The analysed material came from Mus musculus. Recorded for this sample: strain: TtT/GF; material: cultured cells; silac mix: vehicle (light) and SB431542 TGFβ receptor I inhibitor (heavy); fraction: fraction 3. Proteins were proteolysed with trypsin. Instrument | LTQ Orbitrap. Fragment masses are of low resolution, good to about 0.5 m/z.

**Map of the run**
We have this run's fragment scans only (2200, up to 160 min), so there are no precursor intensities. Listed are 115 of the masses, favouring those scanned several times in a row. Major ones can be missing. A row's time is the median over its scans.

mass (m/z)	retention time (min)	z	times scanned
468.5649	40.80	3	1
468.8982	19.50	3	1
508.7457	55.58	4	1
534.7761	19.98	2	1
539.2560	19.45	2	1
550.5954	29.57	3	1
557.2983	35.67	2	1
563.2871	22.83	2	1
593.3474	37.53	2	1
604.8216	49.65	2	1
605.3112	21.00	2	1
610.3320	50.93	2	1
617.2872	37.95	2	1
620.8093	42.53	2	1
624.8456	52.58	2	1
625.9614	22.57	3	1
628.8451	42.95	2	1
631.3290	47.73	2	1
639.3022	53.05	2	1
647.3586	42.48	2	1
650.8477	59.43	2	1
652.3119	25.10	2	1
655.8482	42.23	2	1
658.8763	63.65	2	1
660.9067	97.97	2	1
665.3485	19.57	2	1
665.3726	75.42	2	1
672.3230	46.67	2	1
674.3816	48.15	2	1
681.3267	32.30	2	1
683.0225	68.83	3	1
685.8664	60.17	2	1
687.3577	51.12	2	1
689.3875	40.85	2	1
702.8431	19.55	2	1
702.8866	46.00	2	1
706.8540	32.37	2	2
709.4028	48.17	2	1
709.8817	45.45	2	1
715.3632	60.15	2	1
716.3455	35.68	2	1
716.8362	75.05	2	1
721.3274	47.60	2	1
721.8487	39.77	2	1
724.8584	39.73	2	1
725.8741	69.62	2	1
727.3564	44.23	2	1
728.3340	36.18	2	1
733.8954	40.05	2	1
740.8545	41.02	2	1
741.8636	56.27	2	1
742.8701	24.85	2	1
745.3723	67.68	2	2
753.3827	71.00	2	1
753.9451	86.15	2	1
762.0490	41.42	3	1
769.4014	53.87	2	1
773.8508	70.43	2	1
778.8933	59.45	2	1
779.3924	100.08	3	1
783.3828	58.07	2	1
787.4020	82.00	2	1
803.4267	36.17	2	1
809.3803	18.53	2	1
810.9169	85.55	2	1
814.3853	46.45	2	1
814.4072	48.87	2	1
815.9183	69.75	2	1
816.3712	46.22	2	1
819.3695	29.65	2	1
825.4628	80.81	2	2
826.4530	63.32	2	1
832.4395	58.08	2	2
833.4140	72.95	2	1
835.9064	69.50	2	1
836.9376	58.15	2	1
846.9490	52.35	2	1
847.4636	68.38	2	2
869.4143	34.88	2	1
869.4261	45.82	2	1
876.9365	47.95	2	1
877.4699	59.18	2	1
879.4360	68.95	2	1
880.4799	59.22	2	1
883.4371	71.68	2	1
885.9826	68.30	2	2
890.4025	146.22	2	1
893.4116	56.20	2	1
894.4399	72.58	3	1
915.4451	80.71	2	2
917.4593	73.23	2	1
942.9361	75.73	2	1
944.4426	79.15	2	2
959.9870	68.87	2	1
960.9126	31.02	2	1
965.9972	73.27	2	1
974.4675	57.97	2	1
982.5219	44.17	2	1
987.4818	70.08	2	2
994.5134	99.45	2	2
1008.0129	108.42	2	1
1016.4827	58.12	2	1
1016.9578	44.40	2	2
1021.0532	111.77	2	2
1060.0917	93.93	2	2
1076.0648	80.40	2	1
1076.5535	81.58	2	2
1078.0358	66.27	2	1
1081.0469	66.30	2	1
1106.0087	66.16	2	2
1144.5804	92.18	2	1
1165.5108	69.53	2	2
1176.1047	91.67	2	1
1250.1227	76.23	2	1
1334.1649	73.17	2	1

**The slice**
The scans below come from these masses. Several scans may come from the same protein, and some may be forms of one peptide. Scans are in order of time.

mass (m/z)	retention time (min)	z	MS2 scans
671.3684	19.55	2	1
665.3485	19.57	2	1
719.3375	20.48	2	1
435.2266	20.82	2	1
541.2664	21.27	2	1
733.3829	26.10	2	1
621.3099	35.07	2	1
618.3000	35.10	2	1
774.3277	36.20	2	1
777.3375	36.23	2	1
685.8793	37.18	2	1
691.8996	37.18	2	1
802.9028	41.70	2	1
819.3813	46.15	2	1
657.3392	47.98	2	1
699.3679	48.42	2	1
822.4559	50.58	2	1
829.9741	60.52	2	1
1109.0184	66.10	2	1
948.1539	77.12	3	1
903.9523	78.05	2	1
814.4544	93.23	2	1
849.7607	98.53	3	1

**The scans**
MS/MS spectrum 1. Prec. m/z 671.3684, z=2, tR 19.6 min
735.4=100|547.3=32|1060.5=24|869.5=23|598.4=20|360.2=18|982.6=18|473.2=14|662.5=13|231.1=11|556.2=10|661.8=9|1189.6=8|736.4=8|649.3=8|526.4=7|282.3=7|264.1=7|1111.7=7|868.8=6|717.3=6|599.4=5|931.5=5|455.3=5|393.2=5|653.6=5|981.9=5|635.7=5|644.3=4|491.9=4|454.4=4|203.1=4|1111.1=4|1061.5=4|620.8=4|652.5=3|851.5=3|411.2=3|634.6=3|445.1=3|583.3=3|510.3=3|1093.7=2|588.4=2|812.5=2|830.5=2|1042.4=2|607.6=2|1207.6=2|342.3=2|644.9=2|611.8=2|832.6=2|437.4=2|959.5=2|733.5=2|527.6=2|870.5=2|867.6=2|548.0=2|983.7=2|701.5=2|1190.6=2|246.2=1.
Putative peptide: TEELK[+6.0201]PQVEEK[+6.0201] [0.99]
Assigned peaks: 203.1 a(2) | 231.1 b(2) | 264.1 y(2)-H2O | 282.3 y(2) | 342.3 b(3)-H2O | 360.2 b(3) | 393.2 y(3)-H2O | 411.2 y(3) | 445.1 a(4) | 455.3 b(4)-H2O | 473.2 b(4) | 491.9 y(8)++ | 510.3 y(4) | 547.3 y(9)-H2O++ | 556.2 y(9)++ | 662.5 precursor-H2O++ | 717.3 y(6)-H2O | 735.4 y(6) | 736.4 y(6) isotope | 851.5 y(7)-H2O | 869.5 y(7) | 870.5 y(7) isotope | 931.5 b(8) | 982.6 y(8) | 983.7 y(8) isotope | 1060.5 b(9) | 1061.5 b(9) isotope | 1093.7 y(9)-H2O | 1111.7 y(9) | 1189.6 b(10) | 1190.6 b(10) isotope

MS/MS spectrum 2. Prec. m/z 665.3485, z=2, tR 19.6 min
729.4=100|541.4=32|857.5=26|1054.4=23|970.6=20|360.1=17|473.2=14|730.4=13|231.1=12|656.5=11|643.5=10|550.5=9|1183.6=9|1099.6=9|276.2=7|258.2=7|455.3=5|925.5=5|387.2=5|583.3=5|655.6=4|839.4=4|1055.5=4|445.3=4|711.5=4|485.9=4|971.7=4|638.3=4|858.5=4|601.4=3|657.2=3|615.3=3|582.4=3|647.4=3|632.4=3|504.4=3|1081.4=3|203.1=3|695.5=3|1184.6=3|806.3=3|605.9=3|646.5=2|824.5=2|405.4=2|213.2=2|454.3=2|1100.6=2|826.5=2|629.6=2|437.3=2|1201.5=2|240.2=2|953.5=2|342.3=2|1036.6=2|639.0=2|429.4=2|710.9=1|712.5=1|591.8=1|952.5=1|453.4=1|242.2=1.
Compared with scan 1, the neutral mass is about 12.04 Da lighter. Recurring here: that scan's b(2), b(3) and b(4). Moved by the same mass, divided by the ion's charge: scan 1's y(7) to 857.5, y(8) to 970.6, y(8)++ to 485.9, y(9) to 1099.6, y(9)++ to 550.5.
Putative peptide: TEELKPQVEEK [0.99]
Assigned peaks: 203.1 a(2) | 213.2 b(2)-H2O | 231.1 b(2) | 258.2 y(2)-H2O | 276.2 y(2) | 360.1 b(3) | 387.2 y(3)-H2O | 445.3 a(4) | 455.3 b(4)-H2O | 473.2 b(4) | 485.9 y(8)++ | 504.4 y(4) | 541.4 y(9)-H2O++ | 550.5 y(9)++ | 583.3 b(5)-H2O | 601.4 b(5) | 632.4 y(5) | 656.5 precursor-H2O++ | 711.5 y(6)-H2O | 712.5 y(6)-H2O isotope | 729.4 y(6) | 730.4 y(6) isotope | 826.5 b(7) | 839.4 y(7)-H2O | 857.5 y(7) | 858.5 y(7) isotope | 925.5 b(8) | 970.6 y(8) | 971.7 y(8) isotope | 1036.6 b(9)-H2O | 1054.4 b(9) | 1055.5 b(9) isotope | 1099.6 y(9) | 1100.6 y(9) isotope | 1183.6 b(10) | 1184.6 b(10) isotope

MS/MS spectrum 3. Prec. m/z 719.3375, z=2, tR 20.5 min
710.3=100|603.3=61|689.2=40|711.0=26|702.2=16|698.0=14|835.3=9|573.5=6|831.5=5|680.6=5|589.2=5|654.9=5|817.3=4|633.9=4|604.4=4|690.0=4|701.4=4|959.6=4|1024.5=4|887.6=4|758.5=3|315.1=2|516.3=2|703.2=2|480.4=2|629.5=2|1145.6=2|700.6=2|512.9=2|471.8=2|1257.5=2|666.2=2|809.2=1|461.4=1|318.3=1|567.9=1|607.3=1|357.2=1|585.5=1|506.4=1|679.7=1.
Putative peptide: EYGEQIDPSTHR[+6.0201] [0.99]
Assigned peaks: 573.5 y(10)++ | 589.2 b(5)-H2O | 603.3 y(5) | 604.4 y(5) isotope | 654.9 y(11)++ | 701.4 y(6)-NH3 | 702.2 b(6)-H2O | 710.3 precursor-H2O++ | 817.3 b(7)-H2O | 831.5 y(7) | 835.3 b(7) | 959.6 y(8) | 1257.5 b(11)

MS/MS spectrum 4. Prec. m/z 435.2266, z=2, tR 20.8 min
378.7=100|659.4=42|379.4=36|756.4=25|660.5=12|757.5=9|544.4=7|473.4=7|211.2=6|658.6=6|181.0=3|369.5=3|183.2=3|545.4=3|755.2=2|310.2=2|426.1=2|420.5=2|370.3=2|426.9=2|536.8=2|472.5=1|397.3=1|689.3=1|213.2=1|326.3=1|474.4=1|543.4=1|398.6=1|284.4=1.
Putative peptide: LPDAYER[+6.0201] [0.99]
Assigned peaks: 181.0 y(1) | 183.2 a(2) | 211.2 b(2) | 310.2 y(2) | 378.7 y(6)++ | 473.4 y(3) | 474.4 y(3) isotope | 544.4 y(4) | 545.4 y(4) isotope | 659.4 y(5) | 660.5 y(5) isotope | 756.4 y(6) | 757.5 y(6) isotope

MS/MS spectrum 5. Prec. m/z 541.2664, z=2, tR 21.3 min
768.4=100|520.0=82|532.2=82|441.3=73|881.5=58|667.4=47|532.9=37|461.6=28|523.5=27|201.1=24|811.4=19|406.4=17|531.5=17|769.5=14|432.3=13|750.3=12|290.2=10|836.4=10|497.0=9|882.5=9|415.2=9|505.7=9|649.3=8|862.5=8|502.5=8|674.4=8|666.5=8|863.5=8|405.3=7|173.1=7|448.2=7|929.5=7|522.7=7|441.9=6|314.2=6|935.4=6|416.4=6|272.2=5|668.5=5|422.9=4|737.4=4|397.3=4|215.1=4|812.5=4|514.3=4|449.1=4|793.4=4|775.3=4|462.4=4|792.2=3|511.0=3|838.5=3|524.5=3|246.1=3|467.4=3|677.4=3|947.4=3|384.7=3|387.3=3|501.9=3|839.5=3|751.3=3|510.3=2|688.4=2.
Putative peptide: AEITFDDHK[+6.0201] [0.99]
Assigned peaks: 173.1 a(2) | 201.1 b(2) | 272.2 y(2)-H2O | 290.2 y(2) | 314.2 b(3) | 384.7 y(6)++ | 397.3 b(4)-H2O | 405.3 y(3) | 415.2 b(4) | 432.3 y(7)-H2O++ | 441.3 y(7)++ | 497.0 y(8)-H2O++ | 505.7 y(8)++ | 532.2 precursor-H2O++ | 649.3 y(5)-H2O or a(6) | 667.4 y(5) | 668.5 y(5) isotope | 677.4 b(6) | 750.3 y(6)-H2O | 768.4 y(6) | 769.5 y(6) isotope | 881.5 y(7) | 882.5 y(7) isotope | 929.5 b(8)

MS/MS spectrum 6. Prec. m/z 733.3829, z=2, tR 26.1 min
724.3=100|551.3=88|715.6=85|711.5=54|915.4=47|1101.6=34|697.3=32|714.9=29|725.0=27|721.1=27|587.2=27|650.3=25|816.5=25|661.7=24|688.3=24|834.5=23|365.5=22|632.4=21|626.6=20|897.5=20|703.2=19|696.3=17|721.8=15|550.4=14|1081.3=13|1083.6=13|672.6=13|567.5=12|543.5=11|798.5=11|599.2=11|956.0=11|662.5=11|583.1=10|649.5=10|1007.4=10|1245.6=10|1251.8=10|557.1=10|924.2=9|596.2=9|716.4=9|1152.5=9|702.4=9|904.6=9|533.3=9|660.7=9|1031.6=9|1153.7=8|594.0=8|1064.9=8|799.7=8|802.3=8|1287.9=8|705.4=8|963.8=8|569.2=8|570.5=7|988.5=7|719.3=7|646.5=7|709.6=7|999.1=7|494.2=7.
Putative peptide: LASGSSELAVGESPR[+6.0201] [0.99]
Assigned peaks: 365.5 y(3) | 494.2 y(4) | 533.3 y(5)-H2O | 551.3 y(5) | 569.2 y(11)++ | 632.4 b(7) or y(6)-H2O | 650.3 y(6) | 724.3 precursor-H2O++ | 798.5 b(9)-H2O | 816.5 b(9) | 834.5 y(8) | 897.5 b(10)-H2O | 915.4 b(10) | 963.8 y(9) | 1083.6 b(12)-H2O | 1101.6 b(12)

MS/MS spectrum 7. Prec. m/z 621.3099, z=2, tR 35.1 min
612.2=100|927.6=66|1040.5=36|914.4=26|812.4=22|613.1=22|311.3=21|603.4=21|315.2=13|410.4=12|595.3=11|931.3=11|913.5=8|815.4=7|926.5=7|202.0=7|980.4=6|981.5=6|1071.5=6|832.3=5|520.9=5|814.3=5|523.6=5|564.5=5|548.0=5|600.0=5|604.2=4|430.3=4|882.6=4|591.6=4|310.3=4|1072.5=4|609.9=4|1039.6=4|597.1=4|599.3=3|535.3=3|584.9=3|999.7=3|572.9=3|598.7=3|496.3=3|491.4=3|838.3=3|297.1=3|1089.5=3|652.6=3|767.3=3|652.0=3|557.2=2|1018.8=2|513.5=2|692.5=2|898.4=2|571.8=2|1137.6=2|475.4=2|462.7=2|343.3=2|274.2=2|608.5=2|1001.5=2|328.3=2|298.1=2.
Putative peptide: NSLDC[+57.0215]EIVSAK[+6.0201] [0.99]
Assigned peaks: 202.0 b(2) | 297.1 b(3)-H2O | 311.3 y(3) | 315.2 b(3) | 410.4 y(4) | 430.3 b(4) | 520.9 y(9)++ | 612.2 precursor-H2O++ | 812.4 y(7) | 814.3 b(7)-H2O | 815.4 b(7)-NH3 | 832.3 b(7) | 913.5 b(8)-H2O | 914.4 b(8)-NH3 | 927.6 y(8) | 931.3 b(8) | 1001.5 b(9)-NH3 | 1040.5 y(9) | 1071.5 b(10)-H2O | 1089.5 b(10)

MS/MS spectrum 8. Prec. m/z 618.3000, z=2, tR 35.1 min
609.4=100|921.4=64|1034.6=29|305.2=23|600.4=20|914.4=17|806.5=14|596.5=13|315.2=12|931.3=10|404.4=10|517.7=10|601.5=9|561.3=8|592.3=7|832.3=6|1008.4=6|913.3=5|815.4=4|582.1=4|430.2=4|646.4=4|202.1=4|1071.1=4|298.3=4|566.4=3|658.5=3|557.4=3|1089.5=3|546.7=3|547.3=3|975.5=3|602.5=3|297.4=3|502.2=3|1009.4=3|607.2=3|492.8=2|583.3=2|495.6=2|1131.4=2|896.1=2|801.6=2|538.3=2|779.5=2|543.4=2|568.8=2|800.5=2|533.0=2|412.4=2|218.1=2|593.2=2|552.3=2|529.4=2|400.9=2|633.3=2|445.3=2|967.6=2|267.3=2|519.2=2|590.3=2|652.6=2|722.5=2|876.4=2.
Against scan 7, the neutral mass is about 6.02 Da lighter. The peaks in common include scan 7's b(2), b(3), b(4), b(7), b(8) and b(10). Shifted by that mass: scan 7's y(3) to 305.2, y(4) to 404.4, y(7) to 806.5, y(8) to 921.4, y(9) to 1034.6.
Putative peptide: NSLDC[+57.0215]EIVSAK [0.99]
Assigned peaks: 202.1 b(2) | 298.3 b(3)-NH3 | 305.2 y(3) | 315.2 b(3) | 404.4 y(4) | 430.2 b(4) | 517.7 y(9)++ | 590.3 b(5) | 609.4 precursor-H2O++ | 646.4 y(6) | 806.5 y(7) | 815.4 b(7)-NH3 | 832.3 b(7) | 914.4 b(8)-NH3 | 921.4 y(8) | 931.3 b(8) | 1034.6 y(9) | 1089.5 b(10)

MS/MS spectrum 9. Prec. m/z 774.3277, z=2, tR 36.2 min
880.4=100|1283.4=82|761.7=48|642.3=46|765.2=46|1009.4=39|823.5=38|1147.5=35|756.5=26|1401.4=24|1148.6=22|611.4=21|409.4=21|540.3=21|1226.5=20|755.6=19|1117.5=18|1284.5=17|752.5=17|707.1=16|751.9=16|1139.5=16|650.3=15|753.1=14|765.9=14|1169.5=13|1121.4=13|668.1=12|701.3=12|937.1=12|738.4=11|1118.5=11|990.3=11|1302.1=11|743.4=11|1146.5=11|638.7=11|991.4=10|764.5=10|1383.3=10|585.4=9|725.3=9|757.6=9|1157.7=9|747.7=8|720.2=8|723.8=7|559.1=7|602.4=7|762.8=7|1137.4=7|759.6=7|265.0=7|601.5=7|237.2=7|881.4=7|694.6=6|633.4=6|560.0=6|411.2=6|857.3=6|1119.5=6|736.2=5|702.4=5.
Putative peptide: TYGGC[+57.0215]EGPDAMYVK [0.99]
Assigned peaks: 237.2 a(2) | 409.4 y(3) | 540.3 y(4) | 585.4 y(10)++ | 611.4 y(5) | 633.4 y(12)-H2O++ | 642.3 y(12)++ | 650.3 b(6)-H2O | 668.1 b(6) | 723.8 y(13)++ | 725.3 b(7) | 765.2 precursor-H2O++ | 823.5 y(7) | 880.4 y(8) | 881.4 y(8) isotope | 1009.4 y(9) | 1121.4 b(11)-H2O | 1139.5 b(11) | 1169.5 y(10) | 1226.5 y(11) | 1283.4 y(12)

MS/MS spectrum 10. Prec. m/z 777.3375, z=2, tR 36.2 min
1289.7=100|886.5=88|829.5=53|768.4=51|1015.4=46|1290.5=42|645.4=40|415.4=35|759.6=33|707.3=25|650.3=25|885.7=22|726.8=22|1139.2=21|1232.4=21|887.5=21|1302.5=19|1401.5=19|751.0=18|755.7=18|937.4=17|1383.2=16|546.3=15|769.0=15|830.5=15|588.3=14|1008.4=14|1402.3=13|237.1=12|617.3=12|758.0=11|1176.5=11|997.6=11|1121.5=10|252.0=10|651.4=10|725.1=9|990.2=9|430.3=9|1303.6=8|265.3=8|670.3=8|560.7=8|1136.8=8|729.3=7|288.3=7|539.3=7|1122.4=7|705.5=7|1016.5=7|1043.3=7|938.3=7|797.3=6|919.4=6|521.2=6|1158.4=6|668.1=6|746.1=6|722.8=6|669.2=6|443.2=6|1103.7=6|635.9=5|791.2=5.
Relative to scan 9, this peptide measures about 6.02 Da heavier. Shared peaks include scan 9's b(6), b(7) and b(11). Shifted by that mass: that scan's y(3) to 415.4, y(4) to 546.3, y(5) to 617.3, y(7) to 829.5, y(8) to 886.5.
Putative peptide: TYGGC[+57.0215]EGPDAMYVK[+6.0201] [0.99]
Assigned peaks: 237.1 a(2) | 252.0 y(2) | 265.3 b(2) | 415.4 y(3) | 521.2 b(5)-H2O | 539.3 b(5) | 546.3 y(4) | 588.3 y(10)++ | 617.3 y(5) | 645.4 y(12)++ | 650.3 b(6)-H2O | 651.4 b(6)-H2O isotope | 668.1 b(6) | 707.3 b(7)-H2O | 725.1 b(7) | 726.8 y(13)++ | 768.4 precursor-H2O++ | 829.5 y(7) | 830.5 y(7) isotope | 886.5 y(8) | 887.5 y(8) isotope | 919.4 b(9)-H2O | 937.4 b(9) | 938.3 b(9) isotope | 1008.4 b(10) | 1015.4 y(9) | 1016.5 y(9) isotope | 1121.5 b(11)-H2O | 1122.4 b(11)-H2O isotope | 1139.2 b(11) | 1158.4 y(10)-NH3 | 1232.4 y(11) | 1289.7 y(12) | 1290.5 y(12) isotope | 1302.5 b(12) | 1303.6 b(12) isotope | 1401.5 b(13)

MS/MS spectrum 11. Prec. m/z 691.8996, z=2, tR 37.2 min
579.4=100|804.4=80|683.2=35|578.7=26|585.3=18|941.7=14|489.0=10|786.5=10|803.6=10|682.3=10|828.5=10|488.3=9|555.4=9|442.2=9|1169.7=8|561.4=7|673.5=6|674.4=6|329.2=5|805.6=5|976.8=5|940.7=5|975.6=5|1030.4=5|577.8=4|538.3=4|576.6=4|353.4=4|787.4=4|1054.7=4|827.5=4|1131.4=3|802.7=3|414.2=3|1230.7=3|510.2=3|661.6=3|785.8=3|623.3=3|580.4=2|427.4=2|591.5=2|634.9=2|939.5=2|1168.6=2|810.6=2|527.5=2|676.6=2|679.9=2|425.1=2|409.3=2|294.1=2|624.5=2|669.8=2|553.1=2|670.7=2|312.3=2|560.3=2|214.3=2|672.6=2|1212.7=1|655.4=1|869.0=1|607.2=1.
Putative peptide: NVDILK[+6.0201]DPETVK[+6.0201] [0.99]
Assigned peaks: 329.2 b(3) | 353.4 y(3) | 414.2 a(4) | 442.2 b(4) | 538.3 b(5)-NH3 | 555.4 b(5) | 561.4 y(5)-H2O | 579.4 y(5) | 580.4 y(5) isotope | 585.3 y(10)++ | 634.9 y(11)++ | 683.2 precursor-H2O++ | 786.5 b(7)-H2O | 804.4 b(7) | 805.6 b(7) isotope | 810.6 y(7)-H2O | 828.5 y(7) | 941.7 y(8) | 1054.7 y(9) | 1169.7 y(10) | 1212.7 b(11)-H2O | 1230.7 b(11)

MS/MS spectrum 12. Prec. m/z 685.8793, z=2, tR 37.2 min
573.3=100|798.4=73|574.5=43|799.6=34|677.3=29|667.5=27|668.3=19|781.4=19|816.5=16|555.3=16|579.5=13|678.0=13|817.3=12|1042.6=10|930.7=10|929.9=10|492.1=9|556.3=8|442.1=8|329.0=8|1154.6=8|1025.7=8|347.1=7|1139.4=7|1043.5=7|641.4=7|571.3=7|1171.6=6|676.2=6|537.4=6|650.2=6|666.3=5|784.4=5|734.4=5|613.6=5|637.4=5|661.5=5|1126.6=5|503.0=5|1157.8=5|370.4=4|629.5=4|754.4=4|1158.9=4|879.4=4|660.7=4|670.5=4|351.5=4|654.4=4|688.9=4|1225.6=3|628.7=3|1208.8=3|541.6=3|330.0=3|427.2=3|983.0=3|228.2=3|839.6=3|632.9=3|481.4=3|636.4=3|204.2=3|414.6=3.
Relative to scan 11, the neutral mass is about 12.04 Da lighter. Shared peaks include that scan's b(3), b(4) and b(5). Moved by the same mass, divided by the ion's charge: scan 11's y(7) to 816.5, y(9) to 1042.6, y(10) to 1157.8, y(10)++ to 579.5.
Putative peptide: NVDILKDPETVK [0.99]
Assigned peaks: 228.2 y(2)-H2O | 329.0 b(3) | 347.1 y(3) | 442.1 b(4) | 537.4 b(5)-H2O | 555.3 b(5) | 573.3 y(5) | 574.5 y(5) isotope | 579.5 y(10)++ | 666.3 b(6)-NH3 | 670.5 y(6)-H2O | 781.4 b(7)-NH3 | 798.4 b(7) | 799.6 b(7) isotope | 816.5 y(7) | 1025.7 y(9)-NH3 | 1042.6 y(9) | 1043.5 y(9) isotope | 1157.8 y(10) | 1158.9 y(10) isotope

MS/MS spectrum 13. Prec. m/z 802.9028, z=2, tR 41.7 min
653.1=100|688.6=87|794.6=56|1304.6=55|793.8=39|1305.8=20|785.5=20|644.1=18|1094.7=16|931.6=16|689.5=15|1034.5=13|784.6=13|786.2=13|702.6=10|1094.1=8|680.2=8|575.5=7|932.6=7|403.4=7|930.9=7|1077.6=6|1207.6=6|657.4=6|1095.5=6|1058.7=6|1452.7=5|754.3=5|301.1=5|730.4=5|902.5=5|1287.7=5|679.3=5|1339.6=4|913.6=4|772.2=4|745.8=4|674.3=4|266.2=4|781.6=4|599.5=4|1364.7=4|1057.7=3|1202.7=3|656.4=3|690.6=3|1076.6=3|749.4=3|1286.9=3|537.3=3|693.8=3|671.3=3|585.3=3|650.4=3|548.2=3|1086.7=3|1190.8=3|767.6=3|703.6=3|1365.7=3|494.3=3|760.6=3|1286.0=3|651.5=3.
Putative peptide: NDAPLYEINGDHLK[+6.0201] [0.99]
Assigned peaks: 266.2 y(2) | 301.1 b(3) | 403.4 y(3) | 494.3 b(5)-NH3 | 575.5 y(5) | 644.1 y(11)-H2O++ | 653.1 y(11)++ | 656.4 b(6)-H2O | 657.4 b(6)-NH3 | 674.3 b(6) | 688.6 y(12)++ | 784.6 y(7)-H2O | 785.5 b(7)-H2O or y(7)-NH3 | 793.8 precursor-H2O++ | 913.6 y(8)-H2O | 931.6 y(8) | 932.6 y(8) isotope | 1076.6 y(9)-H2O | 1077.6 y(9)-NH3 | 1094.7 y(9) | 1095.5 y(9) isotope | 1190.8 y(10)-NH3 | 1202.7 b(11) | 1207.6 y(10) | 1286.9 y(11)-H2O | 1287.7 y(11)-NH3 | 1304.6 y(11) | 1305.8 y(11) isotope | 1339.6 b(12) | 1452.7 b(13)

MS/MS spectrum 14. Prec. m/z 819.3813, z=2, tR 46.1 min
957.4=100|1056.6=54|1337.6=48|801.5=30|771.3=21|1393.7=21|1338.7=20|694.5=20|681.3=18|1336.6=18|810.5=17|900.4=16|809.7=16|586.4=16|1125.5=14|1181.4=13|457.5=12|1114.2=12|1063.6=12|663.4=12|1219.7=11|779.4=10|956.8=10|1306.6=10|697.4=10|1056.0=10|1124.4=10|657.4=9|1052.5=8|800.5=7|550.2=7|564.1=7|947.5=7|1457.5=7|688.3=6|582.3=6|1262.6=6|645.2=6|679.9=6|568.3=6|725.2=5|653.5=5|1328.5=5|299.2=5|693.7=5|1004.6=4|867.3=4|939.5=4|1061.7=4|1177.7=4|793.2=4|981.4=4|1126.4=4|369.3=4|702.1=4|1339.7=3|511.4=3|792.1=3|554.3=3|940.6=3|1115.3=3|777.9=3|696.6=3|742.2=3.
Putative peptide: MISSYVGENAEFER[+6.0201] [0.99]
Assigned peaks: 554.3 a(5) | 564.1 b(5)-H2O | 568.3 y(4)-H2O | 582.3 b(5) | 586.4 y(4) | 657.4 y(5) | 663.4 b(6)-H2O | 681.3 b(6) | 688.3 y(12)-H2O++ | 697.4 y(12)++ | 771.3 y(6) | 810.5 precursor-H2O++ | 867.3 b(8) | 900.4 y(7) | 939.5 y(8)-H2O | 957.4 y(8) | 981.4 b(9) | 1052.5 b(10) | 1056.6 y(9) | 1181.4 b(11) | 1219.7 y(10) | 1306.6 y(11) | 1328.5 b(12) | 1393.7 y(12) | 1457.5 b(13)

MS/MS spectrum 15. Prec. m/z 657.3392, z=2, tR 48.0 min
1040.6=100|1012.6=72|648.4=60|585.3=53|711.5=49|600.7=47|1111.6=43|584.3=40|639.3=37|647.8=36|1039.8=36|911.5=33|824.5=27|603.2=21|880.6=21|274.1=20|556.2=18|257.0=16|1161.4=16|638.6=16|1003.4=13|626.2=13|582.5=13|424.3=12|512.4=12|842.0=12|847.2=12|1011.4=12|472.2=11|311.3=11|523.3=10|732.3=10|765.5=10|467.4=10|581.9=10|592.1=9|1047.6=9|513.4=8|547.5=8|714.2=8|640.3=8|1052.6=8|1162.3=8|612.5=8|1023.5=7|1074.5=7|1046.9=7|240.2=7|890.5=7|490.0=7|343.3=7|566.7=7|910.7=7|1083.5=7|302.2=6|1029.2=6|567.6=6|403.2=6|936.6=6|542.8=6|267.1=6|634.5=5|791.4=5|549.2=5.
Putative peptide: AMVTSLEDSLNK[+6.0201] [0.99]
Assigned peaks: 267.1 y(2) | 274.1 a(3) | 302.2 b(3) | 403.2 b(4) | 467.4 y(4) | 472.2 b(5)-H2O | 547.5 y(10)-H2O++ | 556.2 y(10)++ | 582.5 y(5) | 585.3 b(6)-H2O | 603.2 b(6) | 648.4 precursor-H2O++ | 711.5 y(6) | 714.2 b(7)-H2O | 732.3 b(7) | 824.5 y(7) | 847.2 b(8) | 911.5 y(8) | 1012.6 y(9) | 1047.6 b(10) | 1111.6 y(10) | 1161.4 b(11) | 1162.3 b(11) isotope

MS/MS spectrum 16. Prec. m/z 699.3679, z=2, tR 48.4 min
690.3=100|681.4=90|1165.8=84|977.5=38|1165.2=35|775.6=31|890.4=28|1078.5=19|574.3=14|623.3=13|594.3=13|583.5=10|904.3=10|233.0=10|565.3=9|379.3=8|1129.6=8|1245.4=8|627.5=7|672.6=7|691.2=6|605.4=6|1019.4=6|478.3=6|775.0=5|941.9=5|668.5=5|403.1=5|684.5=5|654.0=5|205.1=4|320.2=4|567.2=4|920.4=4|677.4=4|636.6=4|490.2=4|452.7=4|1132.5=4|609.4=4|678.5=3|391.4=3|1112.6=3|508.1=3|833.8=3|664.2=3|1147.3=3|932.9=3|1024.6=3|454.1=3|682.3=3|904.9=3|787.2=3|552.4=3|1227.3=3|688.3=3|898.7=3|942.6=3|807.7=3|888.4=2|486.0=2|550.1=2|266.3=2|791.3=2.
Putative peptide: TMSTSDPAEVLIK[+6.0201] [0.99]
Assigned peaks: 205.1 a(2) | 233.0 b(2) | 266.3 y(2) | 320.2 b(3) | 379.3 y(3) | 403.1 b(4)-H2O | 478.3 y(4) | 490.2 b(5)-H2O | 508.1 b(5) | 574.3 y(11)-H2O++ | 583.5 y(11)++ | 623.3 b(6) | 690.3 precursor-H2O++ | 775.6 y(7) | 791.3 b(8) | 890.4 y(8) | 920.4 b(9) | 977.5 y(9) | 1019.4 b(10) | 1078.5 y(10) | 1132.5 b(11) | 1165.8 y(11) | 1245.4 b(12)

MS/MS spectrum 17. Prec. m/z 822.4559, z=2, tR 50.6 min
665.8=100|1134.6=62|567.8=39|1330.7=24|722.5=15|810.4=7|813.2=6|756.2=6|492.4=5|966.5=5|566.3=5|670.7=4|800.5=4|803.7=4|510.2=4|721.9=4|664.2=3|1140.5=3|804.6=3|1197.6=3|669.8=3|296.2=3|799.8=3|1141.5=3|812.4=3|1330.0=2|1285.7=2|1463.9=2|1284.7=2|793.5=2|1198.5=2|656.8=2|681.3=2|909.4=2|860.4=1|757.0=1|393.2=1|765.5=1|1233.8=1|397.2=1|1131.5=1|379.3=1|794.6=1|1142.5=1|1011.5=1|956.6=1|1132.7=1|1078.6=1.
Putative peptide: VTIPVPAGVEDGQTVR[+6.0201] [0.99]
Assigned peaks: 296.2 b(3)-H2O | 393.2 b(4)-H2O | 566.3 y(5) | 567.8 y(11)++ | 665.8 y(13)++ | 722.5 y(14)++ | 810.4 y(7) | 966.5 y(9) | 1078.6 b(11) | 1134.6 y(11) | 1330.7 y(13) | 1463.9 b(15)

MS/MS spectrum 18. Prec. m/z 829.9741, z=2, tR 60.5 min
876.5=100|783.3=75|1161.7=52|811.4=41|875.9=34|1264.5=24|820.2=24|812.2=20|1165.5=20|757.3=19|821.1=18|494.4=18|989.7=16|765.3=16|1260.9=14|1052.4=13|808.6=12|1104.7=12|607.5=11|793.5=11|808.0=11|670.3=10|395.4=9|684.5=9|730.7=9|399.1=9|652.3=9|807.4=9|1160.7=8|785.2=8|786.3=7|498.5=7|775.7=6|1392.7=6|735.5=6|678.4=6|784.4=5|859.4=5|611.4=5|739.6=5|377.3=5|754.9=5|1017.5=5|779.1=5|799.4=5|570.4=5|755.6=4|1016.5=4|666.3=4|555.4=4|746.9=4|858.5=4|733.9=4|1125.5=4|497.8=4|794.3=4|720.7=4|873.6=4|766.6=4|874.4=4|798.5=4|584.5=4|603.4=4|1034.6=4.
Putative peptide: VVAEVGDIPTALVQNK[+6.0201] [0.99]
Assigned peaks: 377.3 y(3)-H2O | 395.4 y(3) | 399.1 b(4) | 494.4 y(4) | 498.5 b(5) | 555.4 b(6) | 607.5 y(5) | 652.3 b(7)-H2O | 670.3 b(7) | 678.4 y(6) | 765.3 b(8)-H2O | 783.3 b(8) | 784.4 b(8) isotope | 858.5 y(8)-H2O | 859.4 y(8)-NH3 | 876.5 y(8) | 989.7 y(9) | 1034.6 b(11)-H2O | 1052.4 b(11) | 1104.7 y(10) | 1161.7 y(11) | 1165.5 b(12) | 1260.9 y(12) | 1392.7 b(14)

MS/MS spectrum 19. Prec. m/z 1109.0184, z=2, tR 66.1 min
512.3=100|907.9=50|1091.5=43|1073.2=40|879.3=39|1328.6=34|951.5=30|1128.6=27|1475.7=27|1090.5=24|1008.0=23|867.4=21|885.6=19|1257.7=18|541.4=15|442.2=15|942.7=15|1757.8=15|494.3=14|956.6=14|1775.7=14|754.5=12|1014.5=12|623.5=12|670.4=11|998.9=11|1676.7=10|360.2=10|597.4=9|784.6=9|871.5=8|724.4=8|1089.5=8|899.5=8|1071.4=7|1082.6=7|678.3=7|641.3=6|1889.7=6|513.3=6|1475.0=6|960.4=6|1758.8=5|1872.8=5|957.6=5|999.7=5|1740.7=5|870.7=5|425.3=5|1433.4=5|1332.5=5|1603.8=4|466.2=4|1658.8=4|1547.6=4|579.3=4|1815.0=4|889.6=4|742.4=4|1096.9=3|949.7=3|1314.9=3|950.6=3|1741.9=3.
Putative peptide: AMLSGPGQFAENETNEVNFR[+6.0201] [0.99]
Assigned peaks: 425.3 y(3)-NH3 | 442.2 y(3) or b(5)-H2O | 541.4 y(4) | 670.4 y(5) | 724.4 b(8)-H2O | 742.4 b(8) | 784.6 y(6) | 867.4 y(7)-H2O | 871.5 b(9)-H2O | 879.3 y(15)++ | 885.6 y(7) | 889.6 b(9) | 907.9 y(16)++ | 942.7 y(17)-H2O++ or b(10)-H2O | 951.5 y(17)++ | 960.4 b(10) | 998.9 y(18)-H2O++ | 1008.0 y(18)++ | 1014.5 y(8) | 1071.4 b(11)-H2O | 1073.2 y(19)++ | 1089.5 b(11) | 1128.6 y(9) | 1257.7 y(10) | 1328.6 y(11) | 1332.5 b(13) | 1475.7 y(12) | 1547.6 b(15) | 1603.8 y(13) | 1658.8 b(16)-H2O | 1676.7 b(16) | 1740.7 y(15)-NH3 | 1757.8 y(15) | 1775.7 b(17) | 1815.0 y(16) | 1872.8 b(18)-NH3 | 1889.7 b(18)

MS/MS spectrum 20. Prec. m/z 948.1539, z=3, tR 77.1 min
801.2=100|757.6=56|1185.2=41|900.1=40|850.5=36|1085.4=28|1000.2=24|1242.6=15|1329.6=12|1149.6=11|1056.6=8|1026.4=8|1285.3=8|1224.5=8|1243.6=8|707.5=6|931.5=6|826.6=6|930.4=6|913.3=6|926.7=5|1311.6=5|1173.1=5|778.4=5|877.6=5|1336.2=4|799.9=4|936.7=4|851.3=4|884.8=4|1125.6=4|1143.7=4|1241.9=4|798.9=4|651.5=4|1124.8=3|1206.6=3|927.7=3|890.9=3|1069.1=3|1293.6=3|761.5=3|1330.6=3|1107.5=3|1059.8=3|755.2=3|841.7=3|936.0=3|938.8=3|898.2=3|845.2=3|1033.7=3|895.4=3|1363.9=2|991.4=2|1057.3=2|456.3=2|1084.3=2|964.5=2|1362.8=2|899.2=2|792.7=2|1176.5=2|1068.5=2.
Putative peptide: TATSLAEGLSLVVSPDSIHSVAPENEGR[+6.0201] [0.99]
Assigned peaks: 456.3 b(5)-H2O | 707.5 y(6) | 757.6 y(14)++ | 778.4 y(7) | 801.2 y(15)++ | 850.5 y(16)++ | 877.6 y(8) | 900.1 y(17)++ | 931.5 b(10) | 964.5 y(9) | 1000.2 y(19)++ | 1056.6 y(20)++ | 1085.4 y(21)++ | 1143.7 b(12) | 1149.6 y(22)++ | 1185.2 y(23)++ | 1241.9 y(24)++ | 1242.6 b(13) | 1243.6 b(13) isotope | 1285.3 y(25)++ | 1329.6 b(14) | 1330.6 b(14) isotope

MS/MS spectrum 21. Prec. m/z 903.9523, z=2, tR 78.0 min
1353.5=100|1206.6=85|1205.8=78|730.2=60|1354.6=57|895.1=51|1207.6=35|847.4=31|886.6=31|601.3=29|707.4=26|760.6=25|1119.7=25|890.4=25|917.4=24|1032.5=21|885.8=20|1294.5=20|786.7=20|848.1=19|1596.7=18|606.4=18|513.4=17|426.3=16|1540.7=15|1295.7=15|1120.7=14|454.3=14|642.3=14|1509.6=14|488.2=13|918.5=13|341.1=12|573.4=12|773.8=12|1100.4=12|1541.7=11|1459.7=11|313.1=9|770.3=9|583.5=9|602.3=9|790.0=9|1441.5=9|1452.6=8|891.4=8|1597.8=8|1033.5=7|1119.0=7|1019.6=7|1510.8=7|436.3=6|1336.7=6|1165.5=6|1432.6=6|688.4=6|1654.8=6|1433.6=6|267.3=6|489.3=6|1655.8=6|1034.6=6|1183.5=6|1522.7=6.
Putative peptide: LPSGVFSSDFQEFVNK[+6.0201] [0.99]
Assigned peaks: 267.3 y(2) | 426.3 a(5) | 436.3 b(5)-H2O | 454.3 b(5) | 513.4 y(4) | 573.4 a(6) | 601.3 b(6) | 602.3 b(6) isotope | 642.3 y(5) | 688.4 b(7) | 770.3 y(6) | 790.0 y(14)-H2O++ | 847.4 y(15)++ | 890.4 b(9) | 891.4 b(9) isotope | 895.1 precursor-H2O++ | 917.4 y(7) | 918.5 y(7) isotope | 1019.6 b(10)-H2O | 1032.5 y(8) | 1033.5 y(8) isotope | 1119.7 y(9) | 1120.7 y(9) isotope | 1165.5 b(11) | 1206.6 y(10) | 1207.6 y(10) isotope | 1294.5 b(12) | 1295.7 b(12) isotope | 1336.7 y(11)-NH3 | 1353.5 y(11) | 1354.6 y(11) isotope | 1452.6 y(12) | 1509.6 y(13) | 1510.8 y(13) isotope | 1522.7 b(14)-H2O | 1540.7 b(14) | 1541.7 b(14) isotope | 1596.7 y(14) | 1597.8 y(14) isotope | 1654.8 b(15) | 1655.8 b(15) isotope

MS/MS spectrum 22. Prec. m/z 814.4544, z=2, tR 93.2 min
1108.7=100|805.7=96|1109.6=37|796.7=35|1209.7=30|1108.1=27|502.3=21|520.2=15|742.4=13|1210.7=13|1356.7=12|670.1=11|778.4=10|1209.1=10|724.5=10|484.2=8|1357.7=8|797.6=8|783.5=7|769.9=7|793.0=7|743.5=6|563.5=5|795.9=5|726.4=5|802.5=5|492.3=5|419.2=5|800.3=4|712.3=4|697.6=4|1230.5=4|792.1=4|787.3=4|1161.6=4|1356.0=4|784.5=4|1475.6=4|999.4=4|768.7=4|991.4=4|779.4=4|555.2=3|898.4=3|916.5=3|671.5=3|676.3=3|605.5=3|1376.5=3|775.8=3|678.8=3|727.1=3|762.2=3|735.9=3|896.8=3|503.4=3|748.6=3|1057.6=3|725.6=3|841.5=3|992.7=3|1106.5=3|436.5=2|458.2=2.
Putative peptide: TGLFTPDLAFEAIVK[+6.0201] [0.99]
Assigned peaks: 419.2 b(4) | 436.5 y(4) | 492.3 a(5) | 502.3 b(5)-H2O | 503.4 b(5)-H2O isotope | 520.2 b(5) | 605.5 y(11)++ | 670.1 y(12)-H2O++ | 712.3 y(6) | 783.5 y(7) | 784.5 y(7) isotope | 805.7 precursor-H2O++ | 898.4 b(9)-H2O | 916.5 b(9) | 1108.7 y(10) | 1109.6 y(10) isotope | 1209.7 y(11) | 1210.7 y(11) isotope | 1356.7 y(12) | 1357.7 y(12) isotope

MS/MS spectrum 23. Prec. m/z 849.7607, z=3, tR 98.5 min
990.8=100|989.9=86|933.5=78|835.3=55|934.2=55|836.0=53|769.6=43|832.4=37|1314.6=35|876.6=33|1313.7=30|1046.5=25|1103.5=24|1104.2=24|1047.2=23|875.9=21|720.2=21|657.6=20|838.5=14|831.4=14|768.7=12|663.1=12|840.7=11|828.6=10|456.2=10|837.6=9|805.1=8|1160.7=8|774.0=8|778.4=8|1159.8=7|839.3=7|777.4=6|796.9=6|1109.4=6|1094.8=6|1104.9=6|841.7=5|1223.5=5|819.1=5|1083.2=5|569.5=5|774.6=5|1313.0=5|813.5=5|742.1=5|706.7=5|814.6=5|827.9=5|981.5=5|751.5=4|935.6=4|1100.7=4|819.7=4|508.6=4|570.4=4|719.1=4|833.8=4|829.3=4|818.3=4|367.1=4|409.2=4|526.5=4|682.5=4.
Putative peptide: LDINLLDNVVNC[+57.0215]LYHGEGAQQR[+6.0201] [0.99]
Assigned peaks: 456.2 b(4) | 663.1 y(11)++ | 682.5 b(6) | 720.2 y(12)++ | 751.5 y(7) | 769.6 y(13)++ | 819.1 y(14)++ | 875.9 y(15)++ | 933.5 y(16)++ | 989.9 y(17)++ | 1046.5 y(18)++ | 1103.5 y(19)++

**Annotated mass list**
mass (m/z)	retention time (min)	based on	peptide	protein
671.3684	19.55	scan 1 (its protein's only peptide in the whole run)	TEELK[+6.0201]PQVEEK[+6.0201]	G3bp2 (rests on one peptide)
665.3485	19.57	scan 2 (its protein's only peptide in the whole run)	TEELKPQVEEK	G3bp2 (rests on one peptide)
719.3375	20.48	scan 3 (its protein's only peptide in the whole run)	EYGEQIDPSTHR[+6.0201]	Cnpy2 (rests on one peptide)
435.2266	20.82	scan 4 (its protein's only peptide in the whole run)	LPDAYER[+6.0201]	G6pdx (rests on one peptide)
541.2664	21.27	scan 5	AEITFDDHK[+6.0201]	Flnb
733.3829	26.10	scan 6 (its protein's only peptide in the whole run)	LASGSSELAVGESPR[+6.0201]	Snx7 (rests on one peptide)
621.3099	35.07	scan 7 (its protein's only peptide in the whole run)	NSLDC[+57.0215]EIVSAK[+6.0201]	Cap1 (rests on one peptide)
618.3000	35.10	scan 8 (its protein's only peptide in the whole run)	NSLDC[+57.0215]EIVSAK	Cap1 (rests on one peptide)
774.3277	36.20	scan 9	TYGGC[+57.0215]EGPDAMYVK	Eloc
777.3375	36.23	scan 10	TYGGC[+57.0215]EGPDAMYVK[+6.0201]	Eloc
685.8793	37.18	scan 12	NVDILKDPETVK	Xpo1
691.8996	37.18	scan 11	NVDILK[+6.0201]DPETVK[+6.0201]	Xpo1
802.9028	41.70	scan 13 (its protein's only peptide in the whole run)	NDAPLYEINGDHLK[+6.0201]	Gpc4 (rests on one peptide)
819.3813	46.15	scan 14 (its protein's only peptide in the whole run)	MISSYVGENAEFER[+6.0201]	Oxct1 (rests on one peptide)
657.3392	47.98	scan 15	AMVTSLEDSLNK[+6.0201]	Tpr
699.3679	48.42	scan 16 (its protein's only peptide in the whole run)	TMSTSDPAEVLIK[+6.0201]	Mtdh (rests on one peptide)
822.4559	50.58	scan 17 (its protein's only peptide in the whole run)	VTIPVPAGVEDGQTVR[+6.0201]	Dnaja3 (rests on one peptide)
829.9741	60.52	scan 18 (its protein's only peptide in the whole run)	VVAEVGDIPTALVQNK[+6.0201]	Rab23 (rests on one peptide)
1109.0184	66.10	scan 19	AMLSGPGQFAENETNEVNFR[+6.0201]	Eloc
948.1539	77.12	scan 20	TATSLAEGLSLVVSPDSIHSVAPENEGR[+6.0201]	Tmem43
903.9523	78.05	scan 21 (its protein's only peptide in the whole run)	LPSGVFSSDFQEFVNK[+6.0201]	Map2k2 (rests on one peptide)
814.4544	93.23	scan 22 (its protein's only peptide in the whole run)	TGLFTPDLAFEAIVK[+6.0201]	Dnm2 (rests on one peptide)
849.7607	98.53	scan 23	LDINLLDNVVNC[+57.0215]LYHGEGAQQR[+6.0201]	Xpo1

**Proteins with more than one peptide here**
- Scans 9, 10 and 19: 2 peptides of Elongin-C (Eloc, P83940). These scans cover residues 7-20 and 44-63 of its 112 residues.
- Scans 11, 12 and 23: 2 peptides of Exportin-1 (Xpo1, Q6P5F9). These scans cover residues 23-44 and 675-686 of its 1071 residues.